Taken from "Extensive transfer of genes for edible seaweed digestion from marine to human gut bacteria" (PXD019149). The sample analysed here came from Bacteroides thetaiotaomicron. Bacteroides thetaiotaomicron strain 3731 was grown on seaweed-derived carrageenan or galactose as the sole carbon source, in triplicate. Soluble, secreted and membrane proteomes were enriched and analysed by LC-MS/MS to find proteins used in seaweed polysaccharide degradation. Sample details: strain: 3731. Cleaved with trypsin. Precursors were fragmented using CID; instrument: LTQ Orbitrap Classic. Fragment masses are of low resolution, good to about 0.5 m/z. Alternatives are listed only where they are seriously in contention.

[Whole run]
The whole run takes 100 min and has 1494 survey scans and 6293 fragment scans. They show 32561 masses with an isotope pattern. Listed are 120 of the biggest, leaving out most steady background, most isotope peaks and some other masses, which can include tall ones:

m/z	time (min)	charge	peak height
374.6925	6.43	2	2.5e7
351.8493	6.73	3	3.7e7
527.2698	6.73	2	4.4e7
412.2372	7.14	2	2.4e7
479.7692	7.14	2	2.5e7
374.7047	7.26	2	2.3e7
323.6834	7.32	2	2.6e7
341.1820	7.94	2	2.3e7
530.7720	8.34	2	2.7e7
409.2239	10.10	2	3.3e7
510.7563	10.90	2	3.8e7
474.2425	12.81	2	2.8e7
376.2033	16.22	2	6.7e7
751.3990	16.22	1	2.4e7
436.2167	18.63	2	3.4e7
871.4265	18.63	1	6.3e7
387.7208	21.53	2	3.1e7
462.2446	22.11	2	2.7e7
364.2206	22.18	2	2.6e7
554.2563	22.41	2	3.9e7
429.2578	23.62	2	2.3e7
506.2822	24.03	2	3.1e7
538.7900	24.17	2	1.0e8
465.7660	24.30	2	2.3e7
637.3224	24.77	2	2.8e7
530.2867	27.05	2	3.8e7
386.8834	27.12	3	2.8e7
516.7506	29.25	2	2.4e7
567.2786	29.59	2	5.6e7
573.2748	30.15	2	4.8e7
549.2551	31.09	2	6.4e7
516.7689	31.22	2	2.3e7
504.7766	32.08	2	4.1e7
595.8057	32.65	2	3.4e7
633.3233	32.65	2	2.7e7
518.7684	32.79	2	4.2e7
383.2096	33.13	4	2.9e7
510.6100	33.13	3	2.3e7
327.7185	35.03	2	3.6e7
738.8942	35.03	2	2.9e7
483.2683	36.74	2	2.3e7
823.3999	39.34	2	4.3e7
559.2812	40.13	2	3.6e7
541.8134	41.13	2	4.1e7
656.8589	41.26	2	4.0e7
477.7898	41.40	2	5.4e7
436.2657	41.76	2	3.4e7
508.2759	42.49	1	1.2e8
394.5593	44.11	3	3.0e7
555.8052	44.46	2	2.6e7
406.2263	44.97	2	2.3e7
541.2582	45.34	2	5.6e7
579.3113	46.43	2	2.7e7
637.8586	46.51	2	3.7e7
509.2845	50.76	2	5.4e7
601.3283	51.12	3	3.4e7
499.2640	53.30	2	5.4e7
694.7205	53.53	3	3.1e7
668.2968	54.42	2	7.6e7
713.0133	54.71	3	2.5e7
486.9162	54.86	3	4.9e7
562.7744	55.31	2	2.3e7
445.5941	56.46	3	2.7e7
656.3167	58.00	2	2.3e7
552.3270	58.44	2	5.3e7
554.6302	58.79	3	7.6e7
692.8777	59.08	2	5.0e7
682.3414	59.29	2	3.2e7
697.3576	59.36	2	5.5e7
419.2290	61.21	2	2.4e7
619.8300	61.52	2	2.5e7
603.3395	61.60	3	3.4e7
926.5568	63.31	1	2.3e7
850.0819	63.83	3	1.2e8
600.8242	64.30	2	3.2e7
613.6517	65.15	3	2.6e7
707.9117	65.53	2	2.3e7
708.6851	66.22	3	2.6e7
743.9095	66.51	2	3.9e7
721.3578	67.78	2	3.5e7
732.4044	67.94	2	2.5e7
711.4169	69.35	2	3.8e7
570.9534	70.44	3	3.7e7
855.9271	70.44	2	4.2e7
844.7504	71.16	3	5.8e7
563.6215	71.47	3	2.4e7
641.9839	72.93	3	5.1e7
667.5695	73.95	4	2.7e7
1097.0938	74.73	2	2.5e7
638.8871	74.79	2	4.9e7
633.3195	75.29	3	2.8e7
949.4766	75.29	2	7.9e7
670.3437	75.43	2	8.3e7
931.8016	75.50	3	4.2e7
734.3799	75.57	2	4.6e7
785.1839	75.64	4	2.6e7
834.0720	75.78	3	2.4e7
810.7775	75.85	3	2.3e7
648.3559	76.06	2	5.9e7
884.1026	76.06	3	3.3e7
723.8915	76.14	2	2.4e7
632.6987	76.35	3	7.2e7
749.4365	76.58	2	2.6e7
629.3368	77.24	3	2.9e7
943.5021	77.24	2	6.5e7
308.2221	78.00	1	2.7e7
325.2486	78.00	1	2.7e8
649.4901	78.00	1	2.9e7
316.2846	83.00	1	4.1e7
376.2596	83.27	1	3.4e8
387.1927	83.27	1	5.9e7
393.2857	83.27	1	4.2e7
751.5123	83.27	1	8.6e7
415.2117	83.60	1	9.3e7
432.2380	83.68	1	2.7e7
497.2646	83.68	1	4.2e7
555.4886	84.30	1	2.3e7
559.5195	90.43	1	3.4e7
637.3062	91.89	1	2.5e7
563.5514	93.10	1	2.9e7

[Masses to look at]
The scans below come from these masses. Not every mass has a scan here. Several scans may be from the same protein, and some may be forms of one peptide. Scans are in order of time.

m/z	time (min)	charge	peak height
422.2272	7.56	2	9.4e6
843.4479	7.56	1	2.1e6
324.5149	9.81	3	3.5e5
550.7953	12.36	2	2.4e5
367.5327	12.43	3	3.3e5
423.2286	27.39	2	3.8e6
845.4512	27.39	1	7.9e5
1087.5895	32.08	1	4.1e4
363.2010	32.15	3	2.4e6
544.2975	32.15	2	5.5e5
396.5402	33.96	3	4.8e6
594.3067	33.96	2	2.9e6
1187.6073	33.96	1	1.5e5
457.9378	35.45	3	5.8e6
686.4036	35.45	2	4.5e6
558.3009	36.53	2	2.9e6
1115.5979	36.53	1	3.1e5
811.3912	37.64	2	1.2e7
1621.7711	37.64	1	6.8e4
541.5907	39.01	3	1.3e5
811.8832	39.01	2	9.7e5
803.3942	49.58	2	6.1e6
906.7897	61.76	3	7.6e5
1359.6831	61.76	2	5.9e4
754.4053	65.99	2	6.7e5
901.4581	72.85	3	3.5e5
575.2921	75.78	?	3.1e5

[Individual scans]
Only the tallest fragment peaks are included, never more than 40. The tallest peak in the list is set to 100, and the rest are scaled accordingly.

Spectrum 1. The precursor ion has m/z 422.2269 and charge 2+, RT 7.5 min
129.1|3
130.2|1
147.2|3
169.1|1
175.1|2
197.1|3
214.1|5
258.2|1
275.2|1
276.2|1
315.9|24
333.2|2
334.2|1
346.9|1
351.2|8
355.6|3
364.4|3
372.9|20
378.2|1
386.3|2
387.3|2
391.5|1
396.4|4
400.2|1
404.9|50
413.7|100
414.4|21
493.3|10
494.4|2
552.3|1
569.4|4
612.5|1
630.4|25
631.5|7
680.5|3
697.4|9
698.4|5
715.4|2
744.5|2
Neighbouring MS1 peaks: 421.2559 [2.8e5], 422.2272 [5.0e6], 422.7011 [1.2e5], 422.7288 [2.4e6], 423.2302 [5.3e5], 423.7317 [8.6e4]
Annotation: [(147.2, "y1 +K"), (493.3, "y4 +AFQ"), (630.4, "y5 +H"), (315.9, "y5(2+)"), (744.5, "y6 +N"), (372.9, "y6(2+)"), (214.1, "b2 +VN"), (351.2, "b3 +H"), (569.4, "b5 +AF"), (697.4, "b6 +Q"), (129.1, "y1-18"), (197.1, "b2-17"), (333.2, "b3-18"), (680.5, "b6-17"), (494.4, "y4 M+1"), (631.5, "y5 M+1"), (698.4, "b6 M+1")]
Top hit: VNHAFQK [95%]

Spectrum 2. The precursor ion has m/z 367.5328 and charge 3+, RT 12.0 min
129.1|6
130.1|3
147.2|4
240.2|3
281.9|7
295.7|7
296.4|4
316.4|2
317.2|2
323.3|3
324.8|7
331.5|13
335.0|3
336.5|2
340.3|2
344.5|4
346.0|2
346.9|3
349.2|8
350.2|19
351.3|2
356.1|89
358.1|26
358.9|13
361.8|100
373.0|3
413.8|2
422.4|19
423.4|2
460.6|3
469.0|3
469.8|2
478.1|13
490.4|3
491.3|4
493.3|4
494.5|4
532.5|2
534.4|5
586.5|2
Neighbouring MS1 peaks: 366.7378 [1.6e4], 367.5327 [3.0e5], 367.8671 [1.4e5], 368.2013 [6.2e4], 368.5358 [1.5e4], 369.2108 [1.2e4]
Annotation: [(147.2, "y1 +K"), (493.3, "y4 +AFQ"), (478.1, "b8(2+)"), (240.2, "b2-18"), (331.5, "b6-18(2+)"), (422.4, "y7(2+) or y3"), (361.8, "precursor-18(3+)")]
Top hit: EKVNHAFQK [90%]

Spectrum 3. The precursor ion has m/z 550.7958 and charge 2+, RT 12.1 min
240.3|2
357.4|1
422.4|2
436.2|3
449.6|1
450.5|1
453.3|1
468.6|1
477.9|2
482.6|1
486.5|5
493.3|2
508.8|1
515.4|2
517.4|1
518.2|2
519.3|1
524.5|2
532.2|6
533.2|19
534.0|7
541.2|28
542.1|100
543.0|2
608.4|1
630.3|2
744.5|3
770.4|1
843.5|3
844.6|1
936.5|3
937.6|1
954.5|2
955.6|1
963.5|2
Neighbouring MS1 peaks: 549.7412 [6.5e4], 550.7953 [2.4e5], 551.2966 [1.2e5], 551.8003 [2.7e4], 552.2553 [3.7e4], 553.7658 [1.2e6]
Annotation: [(493.3, "y4"), (744.5, "y6 +NH"), (843.5, "y7 +V"), (486.5, "y8(2+) +K"), (936.5, "b8-18"), (542.1, "precursor-18(2+)"), (844.6, "y7 M+1")]
Top hit: EKVNHAFQK [99%]

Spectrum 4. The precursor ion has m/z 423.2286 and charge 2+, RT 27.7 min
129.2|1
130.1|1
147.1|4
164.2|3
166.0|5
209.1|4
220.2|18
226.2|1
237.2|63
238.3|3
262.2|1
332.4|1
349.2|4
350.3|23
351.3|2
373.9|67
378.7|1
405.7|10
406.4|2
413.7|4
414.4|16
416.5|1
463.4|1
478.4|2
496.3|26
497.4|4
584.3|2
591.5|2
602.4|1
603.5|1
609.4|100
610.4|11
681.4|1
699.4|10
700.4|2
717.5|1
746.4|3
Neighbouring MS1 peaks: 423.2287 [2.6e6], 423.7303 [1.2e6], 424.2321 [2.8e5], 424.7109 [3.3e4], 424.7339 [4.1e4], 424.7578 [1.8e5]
Annotation: [(147.1, "y1 +K"), (262.2, "y2 +D"), (349.2, "y3 +S"), (496.3, "y4 +F"), (609.4, "y5 +I"), (746.4, "y6 +H"), (373.9, "y6(2+)"), (237.2, "b2 +VH"), (350.3, "b3 +I"), (497.4, "b4 +F"), (699.4, "b6 +SD"), (591.5, "y5-18"), (220.2, "b2-17"), (209.1, "a2"), (414.4, "precursor-18(2+)"), (351.3, "b3 M+1"), (610.4, "y5 M+1"), (700.4, "b6 M+1")]
Top hit: VHIFSDK [99%]

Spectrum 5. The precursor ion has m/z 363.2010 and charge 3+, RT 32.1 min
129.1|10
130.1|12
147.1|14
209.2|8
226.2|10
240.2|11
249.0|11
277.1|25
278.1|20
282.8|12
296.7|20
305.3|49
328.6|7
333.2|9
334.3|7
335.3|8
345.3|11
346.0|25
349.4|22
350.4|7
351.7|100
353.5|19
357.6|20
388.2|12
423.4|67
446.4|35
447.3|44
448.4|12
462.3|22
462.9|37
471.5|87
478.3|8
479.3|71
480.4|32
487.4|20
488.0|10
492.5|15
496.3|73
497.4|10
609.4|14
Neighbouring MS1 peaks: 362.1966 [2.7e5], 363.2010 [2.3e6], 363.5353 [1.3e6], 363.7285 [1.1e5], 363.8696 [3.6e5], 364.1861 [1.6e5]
Against scan 4, the neutral mass is about 242.14 Da heavier. Recurring here: that scan's y1, y4 and y5. Shifted by that mass: scan 4's b2 to 479.3 (b4 here).
Annotation: [(147.1, "y1 +K"), (496.3, "y4 +FSD"), (609.4, "y5 +I"), (305.3, "y5(2+)"), (423.4, "y7(2+) +VH"), (487.4, "y8(2+) +K"), (479.3, "b4"), (471.5, "b8(2+)"), (130.1, "y1-17"), (226.2, "b2-17"), (462.3, "b8-18(2+) or b4-17"), (478.3, "y4-18 or y8-18(2+)"), (497.4, "y4 M+1")]
Top hit: NKVHIFSDK [99%]

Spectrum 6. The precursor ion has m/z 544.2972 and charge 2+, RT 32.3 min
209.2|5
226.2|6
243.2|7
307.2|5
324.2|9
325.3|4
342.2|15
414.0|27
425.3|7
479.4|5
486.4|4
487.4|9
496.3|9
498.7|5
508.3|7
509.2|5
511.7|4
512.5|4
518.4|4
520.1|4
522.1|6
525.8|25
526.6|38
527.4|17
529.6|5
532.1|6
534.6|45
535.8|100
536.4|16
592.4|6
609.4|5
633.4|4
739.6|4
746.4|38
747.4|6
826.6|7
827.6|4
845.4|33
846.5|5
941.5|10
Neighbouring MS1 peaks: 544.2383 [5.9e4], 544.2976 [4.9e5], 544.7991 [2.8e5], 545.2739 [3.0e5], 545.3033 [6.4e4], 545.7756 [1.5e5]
The same neutral mass as scan 5, in a different charge state and at about the same time. Shared peaks include scan 5's b4, y4, y5 and y8(2+).
Annotation: [(496.3, "y4"), (609.4, "y5 +I"), (746.4, "y6 +H"), (845.4, "y7 +V"), (487.4, "y8(2+) +K"), (243.2, "b2 +NK"), (342.2, "b3 +V"), (479.4, "b4 +H"), (592.4, "b5 +I"), (739.6, "b6 +F"), (826.6, "b7 +S"), (414.0, "b7(2+)"), (941.5, "b8 +D"), (226.2, "b2-17"), (324.2, "b3-18"), (535.8, "precursor-18(2+)"), (747.4, "y6 M+1"), (846.5, "y7 M+1")]
Top hit: NKVHIFSDK [99%]

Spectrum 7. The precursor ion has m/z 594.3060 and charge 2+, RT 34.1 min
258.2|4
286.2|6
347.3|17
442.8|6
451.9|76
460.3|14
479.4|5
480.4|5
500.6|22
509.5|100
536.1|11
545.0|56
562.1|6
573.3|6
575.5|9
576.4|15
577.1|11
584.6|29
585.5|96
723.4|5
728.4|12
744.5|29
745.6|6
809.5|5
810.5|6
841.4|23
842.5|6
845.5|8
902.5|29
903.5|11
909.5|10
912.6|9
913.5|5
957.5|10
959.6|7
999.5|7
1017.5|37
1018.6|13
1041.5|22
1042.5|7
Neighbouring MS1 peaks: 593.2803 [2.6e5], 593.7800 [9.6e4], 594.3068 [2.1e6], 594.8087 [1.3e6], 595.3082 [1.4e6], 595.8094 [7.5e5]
Annotation: [(347.3, "y3 +AEK"), (460.3, "y4 +I"), (744.5, "y6 +FH"), (845.5, "y7 +T"), (902.5, "y8 +G"), (451.9, "y8(2+)"), (1017.5, "y9 +D"), (509.5, "y9(2+)"), (545.0, "y10(2+) +A"), (286.2, "b3 +VAD"), (728.4, "b7"), (841.4, "b8 +I"), (912.6, "b9 +A"), (1041.5, "b10 +E"), (442.8, "y8-18(2+)"), (999.5, "y9-18"), (573.3, "b6-18"), (585.5, "precursor-18(2+)"), (745.6, "y6 M+1"), (842.5, "b8 M+1"), (903.5, "y8 M+1"), (913.5, "b9 M+1"), (1018.6, "y9 M+1"), (1042.5, "b10 M+1")]
Top hit: VADGTFHIAEK [99%]

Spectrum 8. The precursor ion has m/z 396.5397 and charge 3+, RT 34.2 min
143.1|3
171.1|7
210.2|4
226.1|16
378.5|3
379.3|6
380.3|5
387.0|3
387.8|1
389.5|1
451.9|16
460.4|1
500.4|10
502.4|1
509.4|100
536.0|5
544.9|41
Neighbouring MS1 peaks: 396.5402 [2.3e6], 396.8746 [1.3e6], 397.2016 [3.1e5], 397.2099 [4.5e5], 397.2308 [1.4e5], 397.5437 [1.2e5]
The same neutral mass as scan 7, in a different charge state and at about the same time. Shared peaks include that scan's y8(2+), y9(2+) and y10(2+).
Annotation: [(451.9, "y8(2+)"), (509.4, "y9(2+) +D"), (544.9, "y10(2+) +A"), (171.1, "b2 +VA"), (500.4, "y9-18(2+)"), (536.0, "y10-18(2+)"), (143.1, "a2")]
Top hit: VADGTFHIAEK [90%]

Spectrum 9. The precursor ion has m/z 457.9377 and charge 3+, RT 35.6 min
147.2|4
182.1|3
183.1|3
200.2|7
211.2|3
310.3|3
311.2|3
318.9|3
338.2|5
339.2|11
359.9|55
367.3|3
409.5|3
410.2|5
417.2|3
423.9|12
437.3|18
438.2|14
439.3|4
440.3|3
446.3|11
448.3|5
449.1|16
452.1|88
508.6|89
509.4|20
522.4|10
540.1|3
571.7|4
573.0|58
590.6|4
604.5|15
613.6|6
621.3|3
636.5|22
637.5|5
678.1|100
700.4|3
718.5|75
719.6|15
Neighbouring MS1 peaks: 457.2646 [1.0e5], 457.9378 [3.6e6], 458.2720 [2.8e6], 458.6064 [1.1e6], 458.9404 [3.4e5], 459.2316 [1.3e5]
Annotation: [(147.2, "y1 +K"), (522.4, "y4 +FVE"), (621.3, "y5 +V"), (718.5, "y6 +P"), (359.9, "y6(2+)"), (423.9, "y7(2+) +K"), (508.6, "y9(2+) +VA"), (573.0, "y11(2+) +GA"), (700.4, "y6-18"), (211.2, "b2-17"), (338.2, "b4-18"), (339.2, "b4-17"), (437.3, "b5-18"), (636.5, "b7-18"), (200.2, "a2"), (604.5, "b12-18(2+) or y5-17"), (452.1, "precursor-18(3+)"), (637.5, "b7-18 M+1"), (719.6, "y6 M+1")]
Top hit: QVGAVAKPVFVEK [99%]

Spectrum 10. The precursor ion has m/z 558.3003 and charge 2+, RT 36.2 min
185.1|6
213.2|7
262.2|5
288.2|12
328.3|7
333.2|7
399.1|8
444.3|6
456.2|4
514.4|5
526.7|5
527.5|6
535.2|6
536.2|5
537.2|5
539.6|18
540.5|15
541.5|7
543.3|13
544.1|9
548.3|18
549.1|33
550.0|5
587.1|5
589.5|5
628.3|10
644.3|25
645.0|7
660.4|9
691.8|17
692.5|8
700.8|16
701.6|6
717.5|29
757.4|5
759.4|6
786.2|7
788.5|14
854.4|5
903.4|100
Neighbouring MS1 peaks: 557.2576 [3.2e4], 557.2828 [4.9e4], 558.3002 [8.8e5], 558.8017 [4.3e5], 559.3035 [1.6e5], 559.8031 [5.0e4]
Annotation: [(262.2, "y2 +DK"), (333.2, "y3 +A"), (660.4, "y6 +VEV"), (717.5, "y7 +G"), (788.5, "y8 +A"), (903.4, "y9 +D"), (213.2, "b2 +VL"), (328.3, "b3 +D"), (399.1, "b4 +A"), (456.2, "b5 +G"), (854.4, "b9"), (543.3, "y5-18"), (185.1, "a2"), (549.1, "precursor-18(2+)")]
Top hit: VLDAGVEVADK [99%]

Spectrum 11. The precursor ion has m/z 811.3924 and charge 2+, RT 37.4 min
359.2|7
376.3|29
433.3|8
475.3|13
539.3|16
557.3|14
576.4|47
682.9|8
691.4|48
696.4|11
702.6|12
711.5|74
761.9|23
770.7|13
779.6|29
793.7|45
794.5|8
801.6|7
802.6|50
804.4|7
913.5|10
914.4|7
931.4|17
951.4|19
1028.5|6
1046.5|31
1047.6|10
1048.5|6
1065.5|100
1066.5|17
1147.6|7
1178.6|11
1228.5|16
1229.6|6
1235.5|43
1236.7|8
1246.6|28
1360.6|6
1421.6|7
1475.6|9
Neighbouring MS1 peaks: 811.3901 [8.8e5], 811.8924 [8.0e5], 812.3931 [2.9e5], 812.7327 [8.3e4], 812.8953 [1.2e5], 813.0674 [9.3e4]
Annotation: [(376.3, "y3 +NDK"), (475.3, "y4 +V"), (576.4, "y5 +T"), (691.4, "y6 +D"), (804.4, "y7 +I"), (951.4, "y8 +M[Oxidation]"), (1065.5, "y9 +N"), (1178.6, "y10 +I"), (1235.5, "y11 +G"), (682.9, "y12(2+) +E"), (1421.6, "y13 +G"), (711.5, "y13(2+)"), (761.9, "y14(2+) +T"), (557.3, "b6"), (931.4, "b9 +NM[Oxidation]I"), (1046.5, "b10 +D"), (1147.6, "b11 +T"), (1246.6, "b12 +V"), (1360.6, "b13 +N"), (1475.6, "b14 +D"), (702.6, "y13-18(2+)"), (539.3, "b6-18"), (913.5, "b9-18"), (1028.5, "b10-18"), (1228.5, "b12-18"), (802.6, "precursor-18(2+)"), (1047.6, "b10 M+1"), (1066.5, "y9 M+1"), (1236.7, "y11 M+1")]
Top hit: VTGEGINM[Oxidation]IDTVNDK [99%]

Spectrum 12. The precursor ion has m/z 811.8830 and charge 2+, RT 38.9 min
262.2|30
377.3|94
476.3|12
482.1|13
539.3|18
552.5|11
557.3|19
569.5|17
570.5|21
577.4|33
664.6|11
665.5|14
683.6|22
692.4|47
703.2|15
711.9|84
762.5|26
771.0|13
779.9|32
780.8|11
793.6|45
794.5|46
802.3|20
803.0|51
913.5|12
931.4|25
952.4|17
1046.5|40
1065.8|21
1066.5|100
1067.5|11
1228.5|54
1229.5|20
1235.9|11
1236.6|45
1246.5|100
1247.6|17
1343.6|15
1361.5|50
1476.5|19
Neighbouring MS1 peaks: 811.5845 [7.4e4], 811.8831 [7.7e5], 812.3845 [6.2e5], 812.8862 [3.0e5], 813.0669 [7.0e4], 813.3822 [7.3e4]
Compared with scan 11, the neutral mass is about 0.98 Da heavier. The peaks in common include scan 11's b6, b9, b10, b12 and y13(2+).
Annotation: [(262.2, "y2 +DK"), (377.3, "y3 +N[Deamidated]"), (476.3, "y4 +V"), (577.4, "y5 +T"), (692.4, "y6 +D"), (952.4, "y8 +M[Oxidation]I"), (1066.5, "y9 +N"), (1236.6, "y11 +GI"), (683.6, "y12(2+) +E"), (711.9, "y13(2+) +G"), (762.5, "y14(2+) +T"), (557.3, "b6"), (931.4, "b9 +NM[Oxidation]I"), (1046.5, "b10 +D"), (1246.5, "b12 +TV"), (1361.5, "b13 +N[Deamidated]"), (1476.5, "b14 +D"), (539.3, "b6-18"), (913.5, "b9-18"), (1343.6, "b13-18"), (803.0, "precursor-18(2+)"), (1067.5, "y9 M+1"), (1247.6, "b12 M+1")]
Top hit: VTGEGINM[Oxidation]IDTVN[Deamidated]DK [98%]

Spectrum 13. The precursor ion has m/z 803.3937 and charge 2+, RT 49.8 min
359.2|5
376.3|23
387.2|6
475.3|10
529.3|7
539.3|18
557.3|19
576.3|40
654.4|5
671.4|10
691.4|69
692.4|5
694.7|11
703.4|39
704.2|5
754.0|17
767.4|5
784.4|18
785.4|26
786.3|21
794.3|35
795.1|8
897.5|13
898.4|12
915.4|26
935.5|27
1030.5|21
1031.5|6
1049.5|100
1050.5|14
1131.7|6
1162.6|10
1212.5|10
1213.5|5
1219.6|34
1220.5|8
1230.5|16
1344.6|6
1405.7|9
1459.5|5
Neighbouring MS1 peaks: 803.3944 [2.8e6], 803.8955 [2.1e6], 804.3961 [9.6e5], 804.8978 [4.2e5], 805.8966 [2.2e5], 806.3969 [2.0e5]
Against scan 11, the neutral mass is about 16.00 Da lighter. The peaks in common include scan 11's b6, y3, y4, y5 and y6. Shifted by that mass: scan 11's b9 to 915.4, b10 to 1030.5, b11 to 1131.7, b12 to 1230.5, b13 to 1344.6.
Annotation: [(376.3, "y3 +NDK"), (475.3, "y4 +V"), (576.3, "y5 +T"), (691.4, "y6 +D"), (935.5, "y8 +MI"), (1049.5, "y9 +N"), (1162.6, "y10 +I"), (1219.6, "y11 +G"), (1405.7, "y13 +GE"), (703.4, "y13(2+)"), (754.0, "y14(2+) +T"), (387.2, "b4"), (557.3, "b6 +GI"), (671.4, "b7 +N"), (915.4, "b9 +MI"), (1030.5, "b10 +D"), (1131.7, "b11 +T"), (1230.5, "b12 +V"), (1344.6, "b13 +N"), (1459.5, "b14 +D"), (539.3, "b6-18"), (654.4, "b7-17"), (784.4, "b8-18"), (785.4, "b8-17"), (897.5, "b9-18"), (1212.5, "b12-18"), (529.3, "a6"), (794.3, "precursor-18(2+)"), (692.4, "y6 M+1"), (1050.5, "y9 M+1"), (1213.5, "b12-18 M+1"), (1220.5, "y11 M+1")]
Top hit: VTGEGINMIDTVNDK [99%]

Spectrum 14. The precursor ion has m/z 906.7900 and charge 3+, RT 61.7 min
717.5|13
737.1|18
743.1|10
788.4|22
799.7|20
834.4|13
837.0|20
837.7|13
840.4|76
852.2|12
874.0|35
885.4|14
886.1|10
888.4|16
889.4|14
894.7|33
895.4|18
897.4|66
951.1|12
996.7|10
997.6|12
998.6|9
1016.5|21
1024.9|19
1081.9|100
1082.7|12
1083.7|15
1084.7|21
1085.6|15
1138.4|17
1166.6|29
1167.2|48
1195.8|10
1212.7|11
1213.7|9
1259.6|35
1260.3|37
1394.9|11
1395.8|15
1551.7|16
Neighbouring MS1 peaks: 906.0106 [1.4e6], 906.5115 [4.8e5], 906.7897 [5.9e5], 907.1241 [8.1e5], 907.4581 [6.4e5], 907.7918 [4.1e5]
Annotation: [(717.5, "y7"), (788.4, "y8 +A"), (1016.5, "y10 +LD"), (737.1, "y14(2+)"), (837.0, "y16(2+) +TV"), (894.7, "y17(2+) +D"), (951.1, "y18(2+) +I"), (1024.9, "y19(2+) +M[Oxidation]"), (1081.9, "y20(2+) +N"), (1138.4, "y21(2+) +I"), (1166.6, "y22(2+) +G"), (1259.6, "y24(2+) +GE"), (840.4, "y24(3+)"), (874.0, "y25(3+) +T"), (852.2, "b16(2+)"), (885.4, "y9-18 or y17-18(2+)")]
Top hit: VTGEGINM[Oxidation]IDTVNDKVLDAGVEVADK [90%]

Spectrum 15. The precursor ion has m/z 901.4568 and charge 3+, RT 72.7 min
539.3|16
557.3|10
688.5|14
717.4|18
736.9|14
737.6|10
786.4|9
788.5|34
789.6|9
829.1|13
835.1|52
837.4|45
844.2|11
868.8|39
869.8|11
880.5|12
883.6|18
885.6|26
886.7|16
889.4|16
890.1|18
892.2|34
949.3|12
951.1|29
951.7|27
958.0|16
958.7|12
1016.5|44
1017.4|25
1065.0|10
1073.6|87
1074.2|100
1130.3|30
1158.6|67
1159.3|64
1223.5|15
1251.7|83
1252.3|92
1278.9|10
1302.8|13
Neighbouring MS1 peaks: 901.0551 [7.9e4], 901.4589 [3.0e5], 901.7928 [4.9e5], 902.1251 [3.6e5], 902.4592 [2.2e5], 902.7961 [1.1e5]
Compared with scan 14, this peptide measures about 16.00 Da lighter. Shared peaks include that scan's y7, y8, y10, y14(2+), y16(2+) and y18(2+). Moved by the same mass, divided by the ion's charge: scan 14's b16(2+) to 844.2, y20(2+) to 1073.6, y21(2+) to 1130.3, y22(2+) to 1158.6, y24(2+) to 1251.7.
Annotation: [(717.4, "y7"), (788.5, "y8 +A"), (1016.5, "y10 +LD"), (736.9, "y14(2+)"), (786.4, "y15(2+) +V"), (837.4, "y16(2+) +T"), (951.1, "y18(2+) +ID"), (1073.6, "y20(2+) +NM"), (1130.3, "y21(2+) +I"), (1158.6, "y22(2+) +G"), (1223.5, "y23(2+) +E"), (1251.7, "y24(2+) +G"), (868.8, "y25(3+) +T"), (557.3, "b6"), (844.2, "b16(2+)"), (958.0, "b18(2+) +LD"), (1278.9, "b25(2+)"), (539.3, "b6-18"), (949.3, "b18-18(2+)"), (835.1, "y24(3+) or b16-18(2+)"), (885.6, "y17-18(2+) or y9-18"), (789.6, "y8 M+1"), (1017.4, "y10 M+1")]
Top hit: VTGEGINMIDTVNDKVLDAGVEVADK [99%]

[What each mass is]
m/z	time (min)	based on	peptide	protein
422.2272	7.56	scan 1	VNHAFQK	YtxH domain-containing protein (A0A415LVT3)
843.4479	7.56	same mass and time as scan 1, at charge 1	VNHAFQK	YtxH domain-containing protein (A0A415LVT3)
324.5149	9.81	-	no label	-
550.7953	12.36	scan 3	EKVNHAFQK	YtxH domain-containing protein (A0A415LVT3)
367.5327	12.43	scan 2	EKVNHAFQK	YtxH domain-containing protein (A0A415LVT3)
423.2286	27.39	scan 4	VHIFSDK	YtxH domain-containing protein (A0A415LVT3)
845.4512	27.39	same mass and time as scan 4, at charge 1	VHIFSDK	YtxH domain-containing protein (A0A415LVT3)
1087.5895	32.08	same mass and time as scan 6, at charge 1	NKVHIFSDK	YtxH domain-containing protein (A0A415LVT3)
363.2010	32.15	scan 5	NKVHIFSDK	YtxH domain-containing protein (A0A415LVT3)
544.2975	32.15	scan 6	NKVHIFSDK	YtxH domain-containing protein (A0A415LVT3)
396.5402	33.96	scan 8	VADGTFHIAEK	YtxH domain-containing protein (A0A415LVT3)
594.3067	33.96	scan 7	VADGTFHIAEK	YtxH domain-containing protein (A0A415LVT3)
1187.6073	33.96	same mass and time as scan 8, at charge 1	VADGTFHIAEK	YtxH domain-containing protein (A0A415LVT3)
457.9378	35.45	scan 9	QVGAVAKPVFVEK	Thioredoxin (Q8A5L0)
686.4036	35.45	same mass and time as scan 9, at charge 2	QVGAVAKPVFVEK	Thioredoxin (Q8A5L0)
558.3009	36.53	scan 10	VLDAGVEVADK	YtxH domain-containing protein (A0A415LVT3)
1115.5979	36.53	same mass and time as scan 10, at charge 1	VLDAGVEVADK	YtxH domain-containing protein (A0A415LVT3)
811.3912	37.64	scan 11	VTGEGINM[Oxidation]IDTVNDK	YtxH domain-containing protein (A0A415LVT3)
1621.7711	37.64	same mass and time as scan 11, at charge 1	VTGEGINM[Oxidation]IDTVNDK	YtxH domain-containing protein (A0A415LVT3)
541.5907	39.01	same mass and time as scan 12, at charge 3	VTGEGINM[Oxidation]IDTVN[Deamidated]DK	YtxH domain-containing protein (A0A415LVT3)
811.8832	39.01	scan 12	VTGEGINM[Oxidation]IDTVN[Deamidated]DK	YtxH domain-containing protein (A0A415LVT3)
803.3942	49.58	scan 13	VTGEGINMIDTVNDK	YtxH domain-containing protein (A0A415LVT3)
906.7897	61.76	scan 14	VTGEGINM[Oxidation]IDTVNDKVLDAGVEVADK	YtxH domain-containing protein (A0A415LVT3)
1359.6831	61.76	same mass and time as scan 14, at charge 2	VTGEGINM[Oxidation]IDTVNDKVLDAGVEVADK	YtxH domain-containing protein (A0A415LVT3)
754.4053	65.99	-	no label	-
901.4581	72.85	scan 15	VTGEGINMIDTVNDKVLDAGVEVADK	YtxH domain-containing protein (A0A415LVT3)
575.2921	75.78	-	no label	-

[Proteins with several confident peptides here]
- Scans 1, 2, 3, 4, 5, 6, 7, 8, 10, 11, 12, 13, 14 and 15: 8 peptides of YtxH domain-containing protein (DW011_20735, A0A415LVT3). These scans cover residues 36-81 and 87-95 of its 98 residues.